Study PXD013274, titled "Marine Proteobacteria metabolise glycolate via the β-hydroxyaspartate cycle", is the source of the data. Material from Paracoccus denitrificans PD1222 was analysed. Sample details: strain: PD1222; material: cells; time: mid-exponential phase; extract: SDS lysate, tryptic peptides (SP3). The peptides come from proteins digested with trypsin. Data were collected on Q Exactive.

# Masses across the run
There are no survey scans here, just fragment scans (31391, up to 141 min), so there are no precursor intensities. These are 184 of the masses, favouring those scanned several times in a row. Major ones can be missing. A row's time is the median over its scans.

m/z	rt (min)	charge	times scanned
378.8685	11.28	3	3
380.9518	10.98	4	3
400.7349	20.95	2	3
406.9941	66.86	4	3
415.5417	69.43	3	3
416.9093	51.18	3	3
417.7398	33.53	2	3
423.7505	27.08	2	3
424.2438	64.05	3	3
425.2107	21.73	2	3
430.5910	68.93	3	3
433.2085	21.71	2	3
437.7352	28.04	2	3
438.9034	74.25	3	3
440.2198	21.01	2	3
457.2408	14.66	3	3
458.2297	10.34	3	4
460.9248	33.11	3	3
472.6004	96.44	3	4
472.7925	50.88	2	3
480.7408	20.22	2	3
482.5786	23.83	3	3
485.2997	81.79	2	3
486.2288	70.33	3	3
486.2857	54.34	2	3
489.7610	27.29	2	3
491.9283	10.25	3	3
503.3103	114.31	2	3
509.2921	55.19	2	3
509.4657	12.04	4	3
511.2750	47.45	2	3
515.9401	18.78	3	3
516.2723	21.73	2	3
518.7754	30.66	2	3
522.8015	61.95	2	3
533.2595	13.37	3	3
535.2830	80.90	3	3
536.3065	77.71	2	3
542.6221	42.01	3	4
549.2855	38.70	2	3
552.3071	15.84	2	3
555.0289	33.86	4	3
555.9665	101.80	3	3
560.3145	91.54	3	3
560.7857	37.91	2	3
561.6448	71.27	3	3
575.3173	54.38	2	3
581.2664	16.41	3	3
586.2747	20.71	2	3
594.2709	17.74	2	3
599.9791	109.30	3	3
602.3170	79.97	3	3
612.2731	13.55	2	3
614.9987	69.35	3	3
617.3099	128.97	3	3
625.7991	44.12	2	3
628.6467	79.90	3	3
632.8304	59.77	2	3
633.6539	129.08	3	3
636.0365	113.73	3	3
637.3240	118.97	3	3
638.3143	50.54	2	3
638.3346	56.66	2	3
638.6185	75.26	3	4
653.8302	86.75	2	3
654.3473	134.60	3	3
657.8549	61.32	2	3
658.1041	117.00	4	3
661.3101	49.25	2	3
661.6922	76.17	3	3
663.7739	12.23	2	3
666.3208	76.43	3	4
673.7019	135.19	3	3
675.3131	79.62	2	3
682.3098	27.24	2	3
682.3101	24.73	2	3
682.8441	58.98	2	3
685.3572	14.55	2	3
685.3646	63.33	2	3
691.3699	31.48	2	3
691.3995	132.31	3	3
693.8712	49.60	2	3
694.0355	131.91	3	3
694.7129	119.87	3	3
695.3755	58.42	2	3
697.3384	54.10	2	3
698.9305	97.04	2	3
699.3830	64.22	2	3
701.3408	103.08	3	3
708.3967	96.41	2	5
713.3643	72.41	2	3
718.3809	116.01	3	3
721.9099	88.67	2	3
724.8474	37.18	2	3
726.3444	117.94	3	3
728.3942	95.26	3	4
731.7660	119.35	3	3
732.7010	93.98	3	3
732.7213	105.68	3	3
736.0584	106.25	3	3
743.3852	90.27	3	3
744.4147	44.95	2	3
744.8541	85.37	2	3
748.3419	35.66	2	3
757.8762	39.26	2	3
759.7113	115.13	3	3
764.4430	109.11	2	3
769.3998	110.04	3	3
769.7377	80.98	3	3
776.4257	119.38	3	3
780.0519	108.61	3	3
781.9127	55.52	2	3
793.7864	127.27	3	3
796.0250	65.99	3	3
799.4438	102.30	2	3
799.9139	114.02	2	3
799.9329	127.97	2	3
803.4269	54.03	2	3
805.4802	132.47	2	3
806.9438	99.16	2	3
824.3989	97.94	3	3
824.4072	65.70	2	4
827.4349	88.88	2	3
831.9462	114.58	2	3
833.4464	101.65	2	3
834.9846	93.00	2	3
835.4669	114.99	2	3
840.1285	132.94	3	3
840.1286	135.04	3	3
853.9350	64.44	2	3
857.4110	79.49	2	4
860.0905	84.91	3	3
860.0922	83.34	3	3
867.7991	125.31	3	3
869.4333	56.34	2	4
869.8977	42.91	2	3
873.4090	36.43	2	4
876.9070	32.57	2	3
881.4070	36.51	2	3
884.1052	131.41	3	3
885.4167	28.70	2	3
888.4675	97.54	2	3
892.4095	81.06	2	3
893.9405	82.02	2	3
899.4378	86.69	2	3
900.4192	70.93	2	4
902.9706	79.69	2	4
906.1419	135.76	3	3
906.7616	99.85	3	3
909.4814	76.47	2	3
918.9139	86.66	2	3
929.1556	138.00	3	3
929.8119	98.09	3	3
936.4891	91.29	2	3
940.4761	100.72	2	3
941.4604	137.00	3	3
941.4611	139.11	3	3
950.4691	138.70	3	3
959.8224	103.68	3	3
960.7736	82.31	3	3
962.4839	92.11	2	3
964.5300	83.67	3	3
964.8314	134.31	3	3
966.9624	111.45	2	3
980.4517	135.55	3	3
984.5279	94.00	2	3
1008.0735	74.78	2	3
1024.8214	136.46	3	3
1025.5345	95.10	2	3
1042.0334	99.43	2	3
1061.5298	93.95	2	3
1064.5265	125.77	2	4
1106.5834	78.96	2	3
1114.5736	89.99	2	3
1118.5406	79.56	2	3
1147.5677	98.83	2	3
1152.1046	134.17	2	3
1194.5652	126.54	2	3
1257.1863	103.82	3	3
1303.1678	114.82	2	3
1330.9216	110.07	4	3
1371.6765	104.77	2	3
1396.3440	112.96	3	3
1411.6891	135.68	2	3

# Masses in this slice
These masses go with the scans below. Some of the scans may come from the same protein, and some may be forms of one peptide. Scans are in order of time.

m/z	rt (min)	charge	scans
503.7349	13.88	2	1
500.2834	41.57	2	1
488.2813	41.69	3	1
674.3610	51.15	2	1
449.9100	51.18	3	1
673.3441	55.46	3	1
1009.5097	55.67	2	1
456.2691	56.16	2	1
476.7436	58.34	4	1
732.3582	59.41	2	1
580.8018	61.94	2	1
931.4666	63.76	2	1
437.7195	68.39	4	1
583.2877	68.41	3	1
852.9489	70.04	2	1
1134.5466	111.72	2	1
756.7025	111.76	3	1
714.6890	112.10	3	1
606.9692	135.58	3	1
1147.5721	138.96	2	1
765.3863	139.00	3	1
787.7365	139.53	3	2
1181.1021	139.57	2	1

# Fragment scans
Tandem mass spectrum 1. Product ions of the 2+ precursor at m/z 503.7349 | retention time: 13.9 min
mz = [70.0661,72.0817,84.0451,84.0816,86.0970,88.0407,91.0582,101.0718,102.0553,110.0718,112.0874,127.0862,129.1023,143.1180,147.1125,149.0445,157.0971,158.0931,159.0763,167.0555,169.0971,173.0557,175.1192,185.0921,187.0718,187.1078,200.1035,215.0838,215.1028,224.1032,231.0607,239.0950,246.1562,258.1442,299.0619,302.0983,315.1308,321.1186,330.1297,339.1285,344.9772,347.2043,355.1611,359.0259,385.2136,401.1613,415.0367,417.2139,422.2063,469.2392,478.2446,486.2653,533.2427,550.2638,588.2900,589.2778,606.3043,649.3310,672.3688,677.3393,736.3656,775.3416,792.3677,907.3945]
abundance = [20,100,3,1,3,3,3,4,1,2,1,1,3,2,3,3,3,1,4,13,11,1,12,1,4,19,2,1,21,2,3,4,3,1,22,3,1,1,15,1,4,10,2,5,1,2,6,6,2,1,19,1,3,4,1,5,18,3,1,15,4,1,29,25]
Plausible peptides:
* VDDAQMTAR: 99%
Peak annotations:
Imm-V	72.0817
Imm-Q-NH3	84.0451
Imm-D	88.0407
Imm-Q	101.0718
Imm-R-NH3	112.0874
y1-NH3+	158.0931
int(DA-CO)	159.0763
y1+	175.1192
int(DA)	187.0718
a2+	187.1078
int(AQ)	200.1035
b2+	215.1028
int(DD)	231.0607
y2+	246.1562
int(DDA)	302.0983
int(DAQ)	315.1308
b3+	330.1297
y3+	347.2043
y4+	478.2446
y5-H2O+	588.2900
y5-NH3+	589.2778
y5+	606.3043
y6+	677.3393
y7-NH3+	775.3416
y7+	792.3677
y8+	907.3945

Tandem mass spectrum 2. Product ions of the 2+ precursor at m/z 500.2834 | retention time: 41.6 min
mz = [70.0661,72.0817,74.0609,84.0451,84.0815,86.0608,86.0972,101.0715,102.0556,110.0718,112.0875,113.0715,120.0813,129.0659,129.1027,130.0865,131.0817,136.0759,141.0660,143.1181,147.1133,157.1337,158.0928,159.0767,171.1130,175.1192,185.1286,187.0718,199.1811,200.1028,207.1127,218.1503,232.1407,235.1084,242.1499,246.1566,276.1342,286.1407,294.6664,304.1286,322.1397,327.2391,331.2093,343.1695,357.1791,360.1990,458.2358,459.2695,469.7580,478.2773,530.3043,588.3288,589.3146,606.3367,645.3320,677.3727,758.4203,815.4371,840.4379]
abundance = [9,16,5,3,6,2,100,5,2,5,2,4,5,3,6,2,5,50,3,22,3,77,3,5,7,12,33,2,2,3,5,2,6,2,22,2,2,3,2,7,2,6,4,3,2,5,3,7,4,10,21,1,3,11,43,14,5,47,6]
Plausible peptides:
* ALGIDAVNAR: 99%
Peak annotations:
Imm-V	72.0817
Imm-L/I	86.0972
Imm-R-NH3	112.0875
int(LG-CO)	143.1181
a2+	157.1337
y1-NH3+	158.0928
int(DA-CO)	159.0767
int(LG)	171.1130
y1+	175.1192
b2+	185.1286
int(DA)	187.0718
b3+	242.1499
y2+	246.1566
int(GID)	286.1407
y3-NH3+	343.1695
int(GIDA)	357.1791
y3+	360.1990
y4+	459.2695
y5+	530.3043
y6+	645.3320
y7+	758.4203
y8+	815.4371

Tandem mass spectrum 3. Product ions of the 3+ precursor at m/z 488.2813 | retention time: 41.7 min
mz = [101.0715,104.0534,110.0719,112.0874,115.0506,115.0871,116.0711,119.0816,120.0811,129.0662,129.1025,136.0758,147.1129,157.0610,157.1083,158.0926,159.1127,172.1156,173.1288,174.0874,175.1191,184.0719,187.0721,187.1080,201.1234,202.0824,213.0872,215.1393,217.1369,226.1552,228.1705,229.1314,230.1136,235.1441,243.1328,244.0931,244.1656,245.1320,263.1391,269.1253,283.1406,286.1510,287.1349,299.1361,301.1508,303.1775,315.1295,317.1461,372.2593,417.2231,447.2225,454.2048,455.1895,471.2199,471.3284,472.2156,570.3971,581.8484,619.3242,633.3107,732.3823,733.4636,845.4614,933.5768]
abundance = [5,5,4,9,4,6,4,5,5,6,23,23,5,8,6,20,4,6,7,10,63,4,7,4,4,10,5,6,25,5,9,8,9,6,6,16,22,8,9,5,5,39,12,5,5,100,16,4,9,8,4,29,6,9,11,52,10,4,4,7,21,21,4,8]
Plausible peptides:
* NSVTQSIYVVKPK: 99%
Peak annotations:
Imm-Q	101.0715
y1-H2O+	129.1025
Imm-Y	136.0758
y1+	147.1129
a2+	174.0874
b2-H2O+	184.0719
b2+	202.0824
y2-H2O+	226.1552
y2+	244.1656
b3-H2O+	283.1406
b3+	301.1508
y3+	372.2593
y4+	471.3284
y5+	570.3971
y10++	581.8484
y6+	733.4636
y8+	933.5768

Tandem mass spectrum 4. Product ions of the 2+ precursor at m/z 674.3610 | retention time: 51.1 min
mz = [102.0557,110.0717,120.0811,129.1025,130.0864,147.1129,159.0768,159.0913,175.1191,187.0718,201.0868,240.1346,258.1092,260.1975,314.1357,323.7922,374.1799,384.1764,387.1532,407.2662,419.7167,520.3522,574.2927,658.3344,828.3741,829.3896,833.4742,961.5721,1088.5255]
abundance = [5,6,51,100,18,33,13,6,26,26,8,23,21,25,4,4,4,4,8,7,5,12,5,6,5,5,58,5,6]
Plausible peptides:
* GEAEKPTDIFLK: 99%
Peak annotations:
Imm-E	102.0557
Imm-F	120.0811
y1-H2O+	129.1025
y1-NH3+	130.0864
y1+	147.1129
a2+	159.0768
b2+	187.0718
int(EA)	201.0868
b3+	258.1092
y2+	260.1975
int(PTD)	314.1357
b4+	387.1532
y3+	407.2662
y4+	520.3522
int(PTDIF)	574.2927
b8+	828.3741
y7+	833.4742
y8+	961.5721
b10+	1088.5255

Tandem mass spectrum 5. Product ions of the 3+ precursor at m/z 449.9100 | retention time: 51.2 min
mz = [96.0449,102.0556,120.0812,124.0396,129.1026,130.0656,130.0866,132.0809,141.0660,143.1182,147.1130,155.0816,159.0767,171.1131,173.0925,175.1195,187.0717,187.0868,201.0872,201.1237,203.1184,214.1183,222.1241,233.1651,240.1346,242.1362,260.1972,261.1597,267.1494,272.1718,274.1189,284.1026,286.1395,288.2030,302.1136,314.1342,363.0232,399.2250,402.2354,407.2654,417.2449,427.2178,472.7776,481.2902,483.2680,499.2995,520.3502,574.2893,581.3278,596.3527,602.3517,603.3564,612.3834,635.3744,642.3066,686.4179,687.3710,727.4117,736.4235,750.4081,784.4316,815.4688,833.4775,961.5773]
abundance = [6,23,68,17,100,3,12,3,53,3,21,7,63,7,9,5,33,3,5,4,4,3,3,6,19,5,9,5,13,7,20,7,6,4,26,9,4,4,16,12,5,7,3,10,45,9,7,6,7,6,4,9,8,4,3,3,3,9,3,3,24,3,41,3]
The same neutral mass as scan 4, in a different charge state and at about the same time. The peaks in common include scan 4's b2+, y1+, y2+, y3+, y4+, y7+ and y8+.
Plausible peptides:
* GEAEKPTDIFLK: 99%
Peak annotations:
Imm-E	102.0556
Imm-F	120.0812
y1-H2O+	129.1026
y1-NH3+	130.0866
y1+	147.1130
a2+	159.0767
b2+	187.0717
y2+	260.1972
int(PTD)	314.1342
y3+	407.2654
y7++	417.2449
int(PTDI)	427.2178
y8-NH3++	472.7776
y8++	481.2902
y4+	520.3502
int(PTDIF)	574.2893
y10++	581.3278
y5+	635.3744
int(PTDIFL)	687.3710
y6+	736.4235
y7-H2O+	815.4688
y7+	833.4775
y8+	961.5773
Further peaks fit a co-eluting peptide: IGDLNLPR (2+, m/z 449.26): b2+ 171.1131, y1+ 175.1195, y2+ 272.1718, b3+ 286.1395, b4+ 399.2250, y4+ 499.2995, y5+ 612.3834, y6+ 727.4117, y7+ 784.4316

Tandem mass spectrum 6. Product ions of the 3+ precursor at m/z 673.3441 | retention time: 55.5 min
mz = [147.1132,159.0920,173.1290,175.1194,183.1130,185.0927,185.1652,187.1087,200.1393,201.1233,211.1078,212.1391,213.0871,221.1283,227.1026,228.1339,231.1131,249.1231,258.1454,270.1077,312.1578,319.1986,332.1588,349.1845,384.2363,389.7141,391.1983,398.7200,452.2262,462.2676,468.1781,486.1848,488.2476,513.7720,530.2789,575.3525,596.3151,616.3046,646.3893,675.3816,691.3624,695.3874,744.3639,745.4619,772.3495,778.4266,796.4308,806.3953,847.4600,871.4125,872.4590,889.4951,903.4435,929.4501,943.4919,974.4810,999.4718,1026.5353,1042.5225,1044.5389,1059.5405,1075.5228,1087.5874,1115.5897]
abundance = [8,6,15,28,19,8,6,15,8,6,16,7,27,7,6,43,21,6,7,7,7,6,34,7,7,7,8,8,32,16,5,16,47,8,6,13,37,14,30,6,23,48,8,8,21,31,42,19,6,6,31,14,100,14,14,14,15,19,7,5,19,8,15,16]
Plausible peptides:
* RLNPDVTFTAPDGSEVTAK: 99%
Peak annotations:
y1+	147.1132
int(PD-CO)	185.0927
y2-H2O+	200.1393
y2-NH3+	201.1233
int(PD)	213.0871
int(TF-CO)	221.1283
int(LN)	228.1339
int(TF-H2O)	231.1131
int(TF)	249.1231
int(PDG)	270.1077
int(PDV)	312.1578
y3+	319.1986
b3+	384.2363
b7-H2O++	389.7141
b7++	398.7200
y9++	452.2262
int(PDGSE)	486.1848
b9-H2O++	513.7720
y5-NH3+	530.2789
b5+	596.3151
y7+	691.3624
b6+	695.3874
b7-H2O+	778.4266
b7+	796.4308
y8+	806.3953
y9+	903.4435
b8+	943.4919
y10+	974.4810
b9-H2O+	1026.5353
b9+	1044.5389
y11+	1075.5228
a10+	1087.5874
b10+	1115.5897

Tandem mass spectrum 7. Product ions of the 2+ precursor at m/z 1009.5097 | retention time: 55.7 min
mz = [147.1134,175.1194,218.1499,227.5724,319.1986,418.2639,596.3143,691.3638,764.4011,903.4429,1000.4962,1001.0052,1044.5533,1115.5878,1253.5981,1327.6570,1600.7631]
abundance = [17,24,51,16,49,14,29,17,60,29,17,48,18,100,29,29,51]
The same neutral mass as scan 6, at another charge and at about the same time. Recurring here: that scan's b5+, b9+, b10+, y1+, y3+, y7+ and y9+.
Plausible peptides:
* RLNPDVTFTAPDGSEVTAK: 90%
Peak annotations:
y1+	147.1134
y2+	218.1499
y3+	319.1986
y4+	418.2639
b5+	596.3143
y7+	691.3638
y9+	903.4429
precursor-NH3++	1001.0052
b9+	1044.5533
b10+	1115.5878
b12+	1327.6570
b15+	1600.7631

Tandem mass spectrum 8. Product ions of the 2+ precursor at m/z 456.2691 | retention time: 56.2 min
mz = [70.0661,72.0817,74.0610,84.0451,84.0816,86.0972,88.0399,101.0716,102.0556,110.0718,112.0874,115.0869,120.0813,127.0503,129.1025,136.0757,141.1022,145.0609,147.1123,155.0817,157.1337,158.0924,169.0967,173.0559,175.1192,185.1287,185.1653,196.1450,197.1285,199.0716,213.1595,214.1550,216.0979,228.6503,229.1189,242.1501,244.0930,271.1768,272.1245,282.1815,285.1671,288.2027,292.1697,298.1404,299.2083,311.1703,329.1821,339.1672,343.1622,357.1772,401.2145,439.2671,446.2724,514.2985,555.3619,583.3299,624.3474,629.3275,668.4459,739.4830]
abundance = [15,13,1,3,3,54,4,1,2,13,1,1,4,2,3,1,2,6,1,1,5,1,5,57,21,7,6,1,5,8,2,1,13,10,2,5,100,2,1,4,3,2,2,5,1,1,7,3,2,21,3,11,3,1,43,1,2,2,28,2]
Plausible peptides:
* DGALVPALR: 99%
Peak annotations:
Imm-P	70.0661
Imm-V	72.0817
Imm-L/I	86.0972
a1+	88.0399
Imm-R-NH3	112.0874
int(PA-CO)	141.1022
a2+	145.0609
int(AL-CO)	157.1337
y1-NH3+	158.0924
int(PA)	169.0967
b2+	173.0559
y1+	175.1192
int(AL)	185.1287
int(LV-CO)	185.1653
int(VP)	197.1285
int(LV)	213.1595
a3+	216.0979
y4++	228.6503
int(GAL)	242.1501
b3+	244.0930
y2-NH3+	271.1768
int(PAL)	282.1815
y2+	288.2027
a4+	329.1821
b4-H2O+	339.1672
b4+	357.1772
y4-NH3+	439.2671
y5+	555.3619
y6+	668.4459
y7+	739.4830

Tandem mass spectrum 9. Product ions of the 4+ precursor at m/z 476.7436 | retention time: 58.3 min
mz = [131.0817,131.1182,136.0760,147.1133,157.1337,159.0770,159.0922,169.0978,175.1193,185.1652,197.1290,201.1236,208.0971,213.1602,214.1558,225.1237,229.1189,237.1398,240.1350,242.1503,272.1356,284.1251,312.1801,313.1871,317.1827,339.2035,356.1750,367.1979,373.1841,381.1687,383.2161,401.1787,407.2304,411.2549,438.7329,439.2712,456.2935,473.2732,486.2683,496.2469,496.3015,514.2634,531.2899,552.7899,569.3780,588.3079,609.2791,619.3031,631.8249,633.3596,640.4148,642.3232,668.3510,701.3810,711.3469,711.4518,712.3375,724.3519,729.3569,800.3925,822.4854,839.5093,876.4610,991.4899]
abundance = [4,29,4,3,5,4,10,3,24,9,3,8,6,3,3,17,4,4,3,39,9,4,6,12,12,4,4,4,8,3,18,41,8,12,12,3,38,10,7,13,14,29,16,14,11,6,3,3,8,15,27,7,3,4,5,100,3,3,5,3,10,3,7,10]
Plausible peptides:
* RDELQSAIDGWHIAHR: 99%
Peak annotations:
Imm-W	159.0922
y1+	175.1193
b2+	272.1356
y2+	312.1801
y5++	317.1827
b6-H2O++	356.1750
a3+	373.1841
int(GWH)	381.1687
y3+	383.2161
b3+	401.1787
y7++	438.7329
a4+	486.2683
y8++	496.2469
y4+	496.3015
b4+	514.2634
y9++	552.7899
y10++	588.3079
y11++	631.8249
y5+	633.3596
b5+	642.3232
b6-H2O+	711.3469
b6+	729.3569
b7+	800.3925
y7+	876.4610
y8+	991.4899
Further peaks fit a co-eluting peptide: LQAAIPALR (2+, m/z 476.80): b2+ 242.1503, b3+ 313.1871, y4+ 456.2935, y5+ 569.3780, y6+ 640.4148, y7+ 711.4518, y8+ 839.5093

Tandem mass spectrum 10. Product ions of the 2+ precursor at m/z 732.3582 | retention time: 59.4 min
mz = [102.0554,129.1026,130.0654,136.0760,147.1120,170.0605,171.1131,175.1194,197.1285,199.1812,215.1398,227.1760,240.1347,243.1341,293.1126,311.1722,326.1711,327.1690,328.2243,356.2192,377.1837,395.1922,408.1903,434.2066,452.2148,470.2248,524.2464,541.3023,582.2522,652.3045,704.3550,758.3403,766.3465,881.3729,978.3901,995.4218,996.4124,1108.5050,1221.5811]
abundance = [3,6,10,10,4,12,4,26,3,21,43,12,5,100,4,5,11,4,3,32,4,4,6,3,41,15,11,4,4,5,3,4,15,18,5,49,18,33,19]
Plausible peptides:
* LEILNDNQSFDR: 99%
Peak annotations:
Imm-E	102.0554
y1+	175.1194
int(IL-CO)	199.1812
a2+	215.1398
int(IL)	227.1760
b2+	243.1341
a3+	328.2243
b3+	356.2192
y4+	524.2464
y5+	652.3045
y6+	766.3465
y7+	881.3729
y8-NH3+	978.3901
y8+	995.4218
y9+	1108.5050
y10+	1221.5811

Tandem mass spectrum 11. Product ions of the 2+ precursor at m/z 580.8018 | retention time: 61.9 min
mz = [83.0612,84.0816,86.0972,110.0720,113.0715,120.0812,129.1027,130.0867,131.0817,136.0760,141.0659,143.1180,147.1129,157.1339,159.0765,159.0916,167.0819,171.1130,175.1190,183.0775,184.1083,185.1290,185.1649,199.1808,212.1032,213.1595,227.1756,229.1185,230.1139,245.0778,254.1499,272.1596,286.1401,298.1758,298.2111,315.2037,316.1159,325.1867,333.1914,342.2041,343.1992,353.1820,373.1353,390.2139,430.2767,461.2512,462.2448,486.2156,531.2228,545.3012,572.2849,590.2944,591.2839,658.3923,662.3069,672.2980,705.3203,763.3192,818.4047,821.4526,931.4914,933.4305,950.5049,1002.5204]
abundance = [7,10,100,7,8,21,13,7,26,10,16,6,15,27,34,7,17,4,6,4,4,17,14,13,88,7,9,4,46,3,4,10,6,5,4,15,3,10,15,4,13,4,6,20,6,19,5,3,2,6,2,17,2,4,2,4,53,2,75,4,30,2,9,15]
Plausible peptides:
* ASALLDEAGWK: 99%
Peak annotations:
Imm-K-NH3	84.0816
Imm-L/I	86.0972
y1-H2O+	129.1027
y1-NH3+	130.0867
a2+	131.0817
b2-H2O+	141.0659
y1+	147.1129
int(AL-CO)	157.1339
b2+	159.0765
Imm-W	159.0916
int(AL)	185.1290
int(LL-CO)	199.1808
b3-H2O+	212.1032
int(LL)	227.1756
int(LD)	229.1185
b3+	230.1139
int(DE)	245.0778
int(SAL-H2O)	254.1499
int(SAL)	272.1596
int(ALL)	298.2111
a4+	315.2037
int(DEA)	316.1159
b4-H2O+	325.1867
y2+	333.1914
int(LLD)	342.2041
b4+	343.1992
int(DEAG)	373.1353
y3+	390.2139
y4+	461.2512
precursor-NH3++	572.2849
y5+	590.2944
y6+	705.3203
y7+	818.4047
y8+	931.4914
y9+	1002.5204

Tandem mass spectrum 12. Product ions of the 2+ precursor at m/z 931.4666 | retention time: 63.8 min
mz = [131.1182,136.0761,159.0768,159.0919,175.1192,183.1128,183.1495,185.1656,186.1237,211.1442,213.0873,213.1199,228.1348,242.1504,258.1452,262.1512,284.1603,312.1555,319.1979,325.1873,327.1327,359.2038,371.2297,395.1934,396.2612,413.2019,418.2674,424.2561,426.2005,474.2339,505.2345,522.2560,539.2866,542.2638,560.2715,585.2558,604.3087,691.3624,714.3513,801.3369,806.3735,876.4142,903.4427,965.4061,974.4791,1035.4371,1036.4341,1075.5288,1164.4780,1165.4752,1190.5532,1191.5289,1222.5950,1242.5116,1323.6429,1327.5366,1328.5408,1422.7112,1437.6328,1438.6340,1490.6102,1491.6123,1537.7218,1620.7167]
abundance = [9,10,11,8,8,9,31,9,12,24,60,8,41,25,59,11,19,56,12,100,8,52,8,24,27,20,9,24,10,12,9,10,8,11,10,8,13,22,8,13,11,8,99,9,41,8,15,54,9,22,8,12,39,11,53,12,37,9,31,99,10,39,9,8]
Against scan 7, this peptide measures about 156.09 Da lighter. Shared peaks include scan 7's y3+, y4+, y7+ and y9+.
Plausible peptides:
* LNPDVTFTAPDGSEVTAK: 99%
Peak annotations:
b2+	228.1348
int(PDV)	312.1555
y3+	319.1979
b3+	325.1873
int(NPD)	327.1327
int(PDVT)	413.2019
y4+	418.2674
int(NPDV)	426.2005
b5-NH3+	522.2560
b5+	539.2866
int(PDVTF)	560.2715
int(PDGSEV)	585.2558
y7+	691.3624
y9+	903.4427
y10+	974.4791
y11+	1075.5288
y12+	1222.5950
y13+	1323.6429
y14+	1422.7112

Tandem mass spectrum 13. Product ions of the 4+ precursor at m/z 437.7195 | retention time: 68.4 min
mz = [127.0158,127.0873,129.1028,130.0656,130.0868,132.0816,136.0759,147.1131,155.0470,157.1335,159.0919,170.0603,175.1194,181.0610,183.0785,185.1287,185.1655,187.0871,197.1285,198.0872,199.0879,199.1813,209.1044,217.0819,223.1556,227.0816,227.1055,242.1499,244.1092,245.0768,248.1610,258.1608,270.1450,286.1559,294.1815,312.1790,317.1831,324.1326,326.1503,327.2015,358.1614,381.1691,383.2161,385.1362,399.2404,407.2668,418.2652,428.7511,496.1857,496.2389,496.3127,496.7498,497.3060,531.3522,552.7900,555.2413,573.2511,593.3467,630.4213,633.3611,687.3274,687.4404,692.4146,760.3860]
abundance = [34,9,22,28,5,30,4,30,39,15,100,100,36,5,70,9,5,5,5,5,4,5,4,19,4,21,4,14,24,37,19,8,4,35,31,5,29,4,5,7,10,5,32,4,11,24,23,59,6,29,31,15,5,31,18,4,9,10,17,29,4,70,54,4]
Compared with scan 9, this peptide measures about 156.10 Da lighter. Recurring here: scan 9's y1+, y2+, y3+, y5+, y5++ and y9++. Moved by the same mass: that scan's b3+ to 245.0768 (b2+ here), b4+ to 358.1614 (b3+ here), b6+ to 573.2511 (b5+ here).
Plausible peptides:
* DELQSAIDGWHIAHR: 99%
Peak annotations:
Imm-W	159.0919
y1+	175.1194
a2+	217.0819
b2+	245.0768
y2+	312.1790
y5++	317.1831
b3+	358.1614
int(GWH)	381.1691
y3+	383.2161
y9++	552.7900
b5-H2O+	555.2413
b5+	573.2511
y5+	633.3611
Further peaks fit a co-eluting peptide: WGVIGLTK (2+, m/z 437.26): y1+ 147.1131, b2+ 244.1092, y2+ 248.1610, y4+ 418.2652, y5+ 531.3522, y6+ 630.4213, y7+ 687.4404

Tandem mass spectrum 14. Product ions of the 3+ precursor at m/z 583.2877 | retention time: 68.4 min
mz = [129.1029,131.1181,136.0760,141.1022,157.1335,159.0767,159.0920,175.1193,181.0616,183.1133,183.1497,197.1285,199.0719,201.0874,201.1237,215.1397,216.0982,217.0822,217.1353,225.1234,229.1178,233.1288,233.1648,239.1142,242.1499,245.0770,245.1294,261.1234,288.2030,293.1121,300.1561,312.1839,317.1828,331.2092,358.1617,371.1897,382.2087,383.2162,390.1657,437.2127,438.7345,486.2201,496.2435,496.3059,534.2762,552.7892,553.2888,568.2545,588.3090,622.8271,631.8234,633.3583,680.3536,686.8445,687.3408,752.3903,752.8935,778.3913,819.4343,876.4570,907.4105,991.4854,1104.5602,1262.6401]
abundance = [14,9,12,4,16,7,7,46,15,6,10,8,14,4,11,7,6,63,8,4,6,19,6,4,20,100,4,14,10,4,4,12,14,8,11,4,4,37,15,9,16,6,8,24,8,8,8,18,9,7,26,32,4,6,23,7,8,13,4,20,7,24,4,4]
The same neutral mass as scan 13, in a different charge state and at about the same time. The peaks in common include scan 13's b2+, b3+, y1+, y3+, y5+, y5++ and y9++.
Plausible peptides:
* DELQSAIDGWHIAHR: 99%
Peak annotations:
int(SA)	159.0767
Imm-W	159.0920
y1+	175.1193
int(ID-CO)	201.1237
int(QS)	216.0982
a2+	217.0822
int(ID)	229.1178
int(LQ)	242.1499
b2+	245.0770
int(AID)	300.1561
y5++	317.1828
b3+	358.1617
int(ELQ)	371.1897
y3+	383.2162
y7++	438.7345
b4+	486.2201
y8++	496.2435
y4+	496.3059
y9++	552.7892
y9++ 13C	553.2888
y10++	588.3090
y11++	631.8234
y5+	633.3583
y12-H2O++	686.8445
y12-NH3++	687.3408
y13++	752.3903
y13++ 13C	752.8935
y6+	819.4343
y7+	876.4570
y8+	991.4854
y9+	1104.5602
y11+	1262.6401

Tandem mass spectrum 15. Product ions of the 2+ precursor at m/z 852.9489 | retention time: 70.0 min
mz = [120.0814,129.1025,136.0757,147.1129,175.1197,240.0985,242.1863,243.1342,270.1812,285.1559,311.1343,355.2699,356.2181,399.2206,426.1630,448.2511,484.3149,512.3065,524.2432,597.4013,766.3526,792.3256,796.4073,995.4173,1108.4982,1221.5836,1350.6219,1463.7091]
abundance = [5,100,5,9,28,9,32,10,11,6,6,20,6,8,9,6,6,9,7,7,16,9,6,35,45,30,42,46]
Compared with scan 10, this peptide measures about 241.18 Da heavier. Shared peaks include that scan's y1+, y4+, y6+, y8+, y9+ and y10+. Moved by the same mass: scan 10's b2+ to 484.3149 (b4+ here), b3+ to 597.4013 (b5+ here).
Plausible peptides:
* LKLEILNDNQSFDR: 99%
Peak annotations:
Imm-F	120.0814
y1+	175.1197
b2+	242.1863
int(LE)	243.1342
b3+	355.2699
int(LEI)	356.2181
b4+	484.3149
y4+	524.2432
b5+	597.4013
y6+	766.3526
y13++	796.4073
y8+	995.4173
y9+	1108.4982
y10+	1221.5836
y11+	1350.6219
y12+	1463.7091

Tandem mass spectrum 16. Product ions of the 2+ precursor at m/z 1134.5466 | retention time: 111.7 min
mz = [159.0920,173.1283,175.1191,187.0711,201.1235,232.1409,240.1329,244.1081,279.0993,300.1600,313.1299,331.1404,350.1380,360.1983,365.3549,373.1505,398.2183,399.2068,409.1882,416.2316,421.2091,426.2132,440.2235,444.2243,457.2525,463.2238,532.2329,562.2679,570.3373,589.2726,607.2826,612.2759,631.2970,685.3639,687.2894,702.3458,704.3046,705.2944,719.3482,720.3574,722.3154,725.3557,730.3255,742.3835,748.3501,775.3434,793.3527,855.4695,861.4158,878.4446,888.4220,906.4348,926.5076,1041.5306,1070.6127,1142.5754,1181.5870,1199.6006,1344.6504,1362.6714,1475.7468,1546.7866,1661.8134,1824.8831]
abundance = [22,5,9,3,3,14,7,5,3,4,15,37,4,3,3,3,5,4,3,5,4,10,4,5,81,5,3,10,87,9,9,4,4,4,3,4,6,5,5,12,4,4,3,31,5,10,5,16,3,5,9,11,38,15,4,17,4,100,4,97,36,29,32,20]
Plausible peptides:
* WGSLYDALYGTDALGDLPQGR: 99%
Peak annotations:
Imm-W	159.0920
int(SL-CO)	173.1283
y1+	175.1191
int(DA)	187.0711
int(SL)	201.1235
y2+	232.1409
b2+	244.1081
int(YD)	279.0993
b3-H2O+	313.1299
b3+	331.1404
int(YDA)	350.1380
y3+	360.1983
a4+	416.2316
int(GSLY)	421.2091
b4-H2O+	426.2132
y4-NH3+	440.2235
b4+	444.2243
y4+	457.2525
y5+	570.3373
b5-H2O+	589.2726
b5+	607.2826
y6+	685.3639
b6-H2O+	704.3046
b6+	722.3154
y7-NH3+	725.3557
y7+	742.3835
b7-H2O+	775.3434
b7+	793.3527
y8+	855.4695
a8+	878.4446
b8-H2O+	888.4220
b8+	906.4348
y9+	926.5076
y10+	1041.5306
y11+	1142.5754
y12-H2O+	1181.5870
y12+	1199.6006
y13-H2O+	1344.6504
y13+	1362.6714
y14+	1475.7468
y15+	1546.7866
y16+	1661.8134
y17+	1824.8831

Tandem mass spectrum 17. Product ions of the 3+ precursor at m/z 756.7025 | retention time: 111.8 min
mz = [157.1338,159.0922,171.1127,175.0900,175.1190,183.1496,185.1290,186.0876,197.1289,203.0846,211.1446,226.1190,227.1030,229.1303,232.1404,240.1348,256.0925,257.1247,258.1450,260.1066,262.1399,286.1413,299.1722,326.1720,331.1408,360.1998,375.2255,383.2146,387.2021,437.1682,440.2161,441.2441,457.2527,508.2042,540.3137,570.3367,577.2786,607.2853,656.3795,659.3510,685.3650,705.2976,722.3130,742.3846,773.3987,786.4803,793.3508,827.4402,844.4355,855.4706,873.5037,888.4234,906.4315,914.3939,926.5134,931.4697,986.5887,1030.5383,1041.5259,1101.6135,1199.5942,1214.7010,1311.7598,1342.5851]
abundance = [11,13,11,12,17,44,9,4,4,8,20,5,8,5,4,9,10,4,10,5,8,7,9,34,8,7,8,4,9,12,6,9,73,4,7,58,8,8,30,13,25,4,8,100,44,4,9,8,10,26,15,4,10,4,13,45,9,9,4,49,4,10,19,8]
The same neutral mass as scan 16, at another charge and at about the same time. Shared peaks include that scan's y4+, y5+, y6+, y7+, y8+, y9+, y10+ and y12+.
Plausible peptides:
* WGSLYDALYGTDALGDLPQGR: 99%
Peak annotations:
Imm-W	159.0922
int(LG)	171.1127
y1+	175.1190
int(LP-CO)	183.1496
int(QG)	186.0876
int(LP)	211.1446
int(PQ)	226.1190
y4++	229.1303
y2+	232.1404
int(GSL-H2O)	240.1348
int(GSL)	258.1450
int(LGD)	286.1413
int(DLP)	326.1720
b3+	331.1408
y3+	360.1998
int(YGTD)	437.1682
y4+	457.2527
y5+	570.3367
b5+	607.2853
y6+	685.3650
b6+	722.3130
y7+	742.3846
b7+	793.3508
y8+	855.4706
b8-H2O+	888.4234
b8+	906.4315
y9+	926.5134
y10+	1041.5259
y12+	1199.5942
b12+	1342.5851
Further peaks fit a co-eluting peptide: ALNAAVIAGVMQATNPDVNM[+15.9949]VSAPVMAAER (4+, m/z 757.63): b2+ 185.1290, b3+ 299.1722, b5+ 441.2441, b6+ 540.3137, y5+ 577.2786, y7+ 773.3987, y8+ 844.4355, y9+ 931.4697, y10+ 1030.5383

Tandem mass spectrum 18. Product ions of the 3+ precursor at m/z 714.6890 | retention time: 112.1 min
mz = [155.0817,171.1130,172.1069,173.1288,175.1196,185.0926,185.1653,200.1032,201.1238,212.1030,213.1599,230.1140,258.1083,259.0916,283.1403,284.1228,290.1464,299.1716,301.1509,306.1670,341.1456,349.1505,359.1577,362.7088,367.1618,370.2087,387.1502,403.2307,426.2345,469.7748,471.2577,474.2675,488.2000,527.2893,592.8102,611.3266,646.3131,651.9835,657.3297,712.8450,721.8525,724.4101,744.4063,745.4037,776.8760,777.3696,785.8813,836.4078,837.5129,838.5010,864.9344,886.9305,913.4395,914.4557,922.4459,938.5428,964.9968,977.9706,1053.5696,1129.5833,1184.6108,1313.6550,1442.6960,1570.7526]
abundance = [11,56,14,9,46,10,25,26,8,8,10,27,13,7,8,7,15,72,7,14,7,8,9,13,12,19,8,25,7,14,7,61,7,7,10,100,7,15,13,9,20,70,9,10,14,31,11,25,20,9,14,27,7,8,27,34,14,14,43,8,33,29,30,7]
Plausible peptides:
* GIQATTQEEMDTIIHALDR: 99%
Peak annotations:
b2+	171.1130
int(QA-CO)	172.1069
y1+	175.1196
int(QA)	200.1032
int(TQ-H2O)	212.1030
int(TQ)	230.1140
int(QE)	258.1083
int(EE)	259.0916
int(QAT-H2O)	283.1403
y2+	290.1464
b3+	299.1716
int(QAT)	301.1509
y5++	306.1670
int(TQE-H2O)	341.1456
int(TQE)	359.1577
y6++	362.7088
b4+	370.2087
int(QEE)	387.1502
y3+	403.2307
y8++	469.7748
b5+	471.2577
y4+	474.2675
int(TQEE)	488.2000
y9++	527.2893
y10++	592.8102
y5+	611.3266
y11++	657.3297
y12-H2O++	712.8450
y12++	721.8525
y6+	724.4101
y13-H2O++	776.8760
y13-NH3++	777.3696
y13++	785.8813
y14++	836.4078
y15++	886.9305
y16-H2O++	913.4395
y16++	922.4459
y8+	938.5428
y17-NH3++	977.9706
y9+	1053.5696
y10+	1184.6108
y11+	1313.6550
y12+	1442.6960
y13+	1570.7526

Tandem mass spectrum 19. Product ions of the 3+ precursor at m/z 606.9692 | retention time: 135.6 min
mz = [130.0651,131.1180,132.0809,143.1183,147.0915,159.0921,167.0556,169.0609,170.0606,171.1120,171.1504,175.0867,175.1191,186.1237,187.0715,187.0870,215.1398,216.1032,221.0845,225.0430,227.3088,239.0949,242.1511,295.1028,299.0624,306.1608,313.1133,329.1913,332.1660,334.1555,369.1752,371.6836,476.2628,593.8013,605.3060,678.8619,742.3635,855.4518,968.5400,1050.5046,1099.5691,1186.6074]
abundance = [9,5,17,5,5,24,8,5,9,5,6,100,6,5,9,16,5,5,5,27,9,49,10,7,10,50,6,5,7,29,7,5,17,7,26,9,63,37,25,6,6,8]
Plausible peptides:
* FWEGLSMLIHEFGPR: 99%
Peak annotations:
int(GL-CO)	143.1183
Imm-W	159.0921
int(EG-H2O)	169.0609
int(GL)	171.1120
y1+	175.1191
int(EG)	187.0715
a2+	306.1608
y3+	329.1913
int(LSM)	332.1660
b2+	334.1555
y6++	371.6836
y4+	476.2628
y10++	593.8013
y5+	605.3060
y12++	678.8619
y6+	742.3635
y7+	855.4518
y8+	968.5400
y9+	1099.5691
y10+	1186.6074

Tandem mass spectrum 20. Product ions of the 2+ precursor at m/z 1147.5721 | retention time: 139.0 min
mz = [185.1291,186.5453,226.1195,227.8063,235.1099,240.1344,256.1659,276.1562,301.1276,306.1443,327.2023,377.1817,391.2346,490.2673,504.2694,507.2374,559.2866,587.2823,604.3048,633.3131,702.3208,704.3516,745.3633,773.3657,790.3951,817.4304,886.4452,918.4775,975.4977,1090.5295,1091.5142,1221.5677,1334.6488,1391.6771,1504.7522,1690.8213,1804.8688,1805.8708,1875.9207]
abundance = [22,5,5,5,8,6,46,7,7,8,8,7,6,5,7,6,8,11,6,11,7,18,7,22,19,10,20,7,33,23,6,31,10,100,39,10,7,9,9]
Plausible peptides:
* ALAYANWLGLMDGTLAEEVEK: 99%
Peak annotations:
b2+	185.1291
int(AY)	235.1099
b3+	256.1659
y2+	276.1562
int(NW)	301.1276
int(AYA)	306.1443
b5+	490.2673
y4+	504.2694
b6-NH3+	587.2823
b6+	604.3048
y5+	633.3131
y6+	704.3516
b7-NH3+	773.3657
b7+	790.3951
y7+	817.4304
b8-NH3+	886.4452
y8+	918.4775
y9+	975.4977
y10+	1090.5295
y11+	1221.5677
y12+	1334.6488
y13+	1391.6771
y14+	1504.7522
y15+	1690.8213
y16+	1804.8688
y16+ 13C	1805.8708
y17+	1875.9207

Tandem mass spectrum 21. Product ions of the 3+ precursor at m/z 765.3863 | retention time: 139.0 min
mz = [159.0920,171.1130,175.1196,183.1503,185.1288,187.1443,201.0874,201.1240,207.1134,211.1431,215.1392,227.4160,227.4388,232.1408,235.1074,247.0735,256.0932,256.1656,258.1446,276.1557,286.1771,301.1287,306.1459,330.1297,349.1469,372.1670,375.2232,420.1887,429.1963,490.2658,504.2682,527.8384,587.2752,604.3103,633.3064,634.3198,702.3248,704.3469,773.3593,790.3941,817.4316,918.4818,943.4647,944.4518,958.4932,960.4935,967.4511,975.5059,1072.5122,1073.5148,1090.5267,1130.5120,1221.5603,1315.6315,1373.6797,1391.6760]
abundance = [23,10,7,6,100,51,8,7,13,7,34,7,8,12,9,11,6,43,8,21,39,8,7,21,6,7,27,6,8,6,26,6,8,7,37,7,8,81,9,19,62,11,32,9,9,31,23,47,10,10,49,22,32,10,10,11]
Same neutral mass as scan 20, at another charge and at about the same time. Shared peaks include that scan's y5+, y6+, y7+, y8+, y9+, y10+, y11+ and y13+.
Plausible peptides:
* ALAYANWLGLMDGTLAEEVEK: 99%
Peak annotations:
Imm-W	159.0920
int(LG)	171.1130
b2+	185.1288
int(TL-CO)	187.1443
int(AE)	201.0874
int(AY-CO)	207.1134
int(TL)	215.1392
int(AY)	235.1074
int(MD)	247.0735
b3+	256.1656
y2-H2O+	258.1446
y2+	276.1557
int(TLA)	286.1771
int(NW)	301.1287
int(AYA)	306.1459
int(AEE)	330.1297
int(ANW)	372.1670
y3+	375.2232
int(AYAN)	420.1887
int(AEEV)	429.1963
b5+	490.2658
y4+	504.2682
b6+	604.3103
y5+	633.3064
y6+	704.3469
b7-NH3+	773.3593
b7+	790.3941
y7+	817.4316
y8+	918.4818
b9-NH3+	943.4647
b9+	960.4935
y9+	975.5059
y10-H2O+	1072.5122
y10-H2O+ 13C	1073.5148
y10+	1090.5267
y11+	1221.5603
y13+	1391.6760

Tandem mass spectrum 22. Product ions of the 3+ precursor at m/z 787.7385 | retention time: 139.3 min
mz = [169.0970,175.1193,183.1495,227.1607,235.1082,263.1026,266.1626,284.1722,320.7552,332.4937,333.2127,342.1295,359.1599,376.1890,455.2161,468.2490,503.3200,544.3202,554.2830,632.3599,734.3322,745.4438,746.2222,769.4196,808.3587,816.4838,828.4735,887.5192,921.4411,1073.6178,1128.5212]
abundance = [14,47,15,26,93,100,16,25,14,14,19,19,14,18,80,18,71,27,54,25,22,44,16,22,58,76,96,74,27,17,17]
Plausible peptides:
* DFLDTAAPLAEGSWAAIEGLSVK: 90%
Peak annotations:
int(AP)	169.0970
a2+	235.1082
b2+	263.1026
y3+	333.2127
b3+	376.1890
y5+	503.3200
y6+	632.3599
b7+	734.3322
y7+	745.4438
y8+	816.4838
y9+	887.5192

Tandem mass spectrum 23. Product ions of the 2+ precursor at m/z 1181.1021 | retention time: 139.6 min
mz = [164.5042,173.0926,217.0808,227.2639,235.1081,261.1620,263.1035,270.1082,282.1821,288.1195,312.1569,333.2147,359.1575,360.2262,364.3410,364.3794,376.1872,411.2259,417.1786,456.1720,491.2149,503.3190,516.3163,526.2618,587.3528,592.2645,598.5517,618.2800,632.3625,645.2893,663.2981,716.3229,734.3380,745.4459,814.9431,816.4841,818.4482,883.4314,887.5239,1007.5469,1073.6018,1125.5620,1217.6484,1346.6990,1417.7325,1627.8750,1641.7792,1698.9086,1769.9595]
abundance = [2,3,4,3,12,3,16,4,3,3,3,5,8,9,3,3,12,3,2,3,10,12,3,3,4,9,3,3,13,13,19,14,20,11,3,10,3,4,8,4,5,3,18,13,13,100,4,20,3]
Same neutral mass as scan 22, at another charge and at about the same time. The peaks in common include scan 22's b3+, b7+, y3+, y5+, y6+, y7+, y8+ and y9+.
Plausible peptides:
* DFLDTAAPLAEGSWAAIEGLSVK: 99%
Peak annotations:
int(TA)	173.0926
int(DT)	217.0808
a2+	235.1081
int(FL)	261.1620
b2+	263.1035
int(DTA-H2O)	270.1082
int(APL)	282.1821
int(DTA)	288.1195
y3+	333.2147
int(DTAA)	359.1575
b3+	376.1872
int(PLAE)	411.2259
b4+	491.2149
y5+	503.3190
b5+	592.2645
y6+	632.3625
b6-H2O+	645.2893
b6+	663.2981
b7-H2O+	716.3229
b7+	734.3380
y7+	745.4459
y8+	816.4841
y9+	887.5239
y10+	1073.6018
y12+	1217.6484
y13+	1346.6990
y14+	1417.7325
y16+	1627.8750
y17+	1698.9086
y18+	1769.9595

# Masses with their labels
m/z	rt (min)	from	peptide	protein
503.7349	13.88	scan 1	VDDAQMTAR	Extracellular solute-binding protein, family 5 (A1B310)
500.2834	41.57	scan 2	ALGIDAVNAR	Extracellular solute-binding protein, family 5 (A1B310)
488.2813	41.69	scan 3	NSVTQSIYVVKPK	glcB
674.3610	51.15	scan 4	GEAEKPTDIFLK	glcB
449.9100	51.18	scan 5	GEAEKPTDIFLK	glcB
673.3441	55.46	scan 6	RLNPDVTFTAPDGSEVTAK	glcB
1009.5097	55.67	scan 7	RLNPDVTFTAPDGSEVTAK	glcB
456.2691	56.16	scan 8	DGALVPALR	glcB
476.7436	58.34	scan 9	RDELQSAIDGWHIAHR	glcB
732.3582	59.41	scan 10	LEILNDNQSFDR	Extracellular solute-binding protein, family 5 (A1B310)
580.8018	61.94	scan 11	ASALLDEAGWK	Extracellular solute-binding protein, family 5 (A1B310)
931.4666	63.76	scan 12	LNPDVTFTAPDGSEVTAK	glcB
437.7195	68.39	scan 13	DELQSAIDGWHIAHR	glcB
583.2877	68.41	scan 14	DELQSAIDGWHIAHR	glcB
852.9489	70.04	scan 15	LKLEILNDNQSFDR	Extracellular solute-binding protein, family 5 (A1B310)
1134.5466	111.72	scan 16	WGSLYDALYGTDALGDLPQGR	glcB
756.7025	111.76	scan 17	WGSLYDALYGTDALGDLPQGR	glcB
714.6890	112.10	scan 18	GIQATTQEEMDTIIHALDR	Extracellular solute-binding protein, family 5 (A1B310)
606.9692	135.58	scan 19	FWEGLSMLIHEFGPR	glcB
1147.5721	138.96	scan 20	ALAYANWLGLMDGTLAEEVEK	glcB
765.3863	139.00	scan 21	ALAYANWLGLMDGTLAEEVEK	glcB
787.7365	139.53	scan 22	DFLDTAAPLAEGSWAAIEGLSVK	glcB
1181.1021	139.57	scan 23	DFLDTAAPLAEGSWAAIEGLSVK	glcB

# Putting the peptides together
- Scans 1, 2, 10, 11, 15 and 18: 6 peptides of Extracellular solute-binding protein, family 5 (Pden_1807, A1B310). These scans cover residues 468-478, 493-506, 517-535 and 588-606 of its 665 residues.
- Scans 3, 4, 5, 6, 7, 8, 9, 12, 13, 14, 16, 17, 19, 20, 21, 22 and 23: 11 peptides of Malate synthase G (glcB, A1B9C3). These scans cover residues 34-48, 56-71, 134-154, 170-201, 211-222, 274-294, 302-320 and 372-384 of its 715 residues.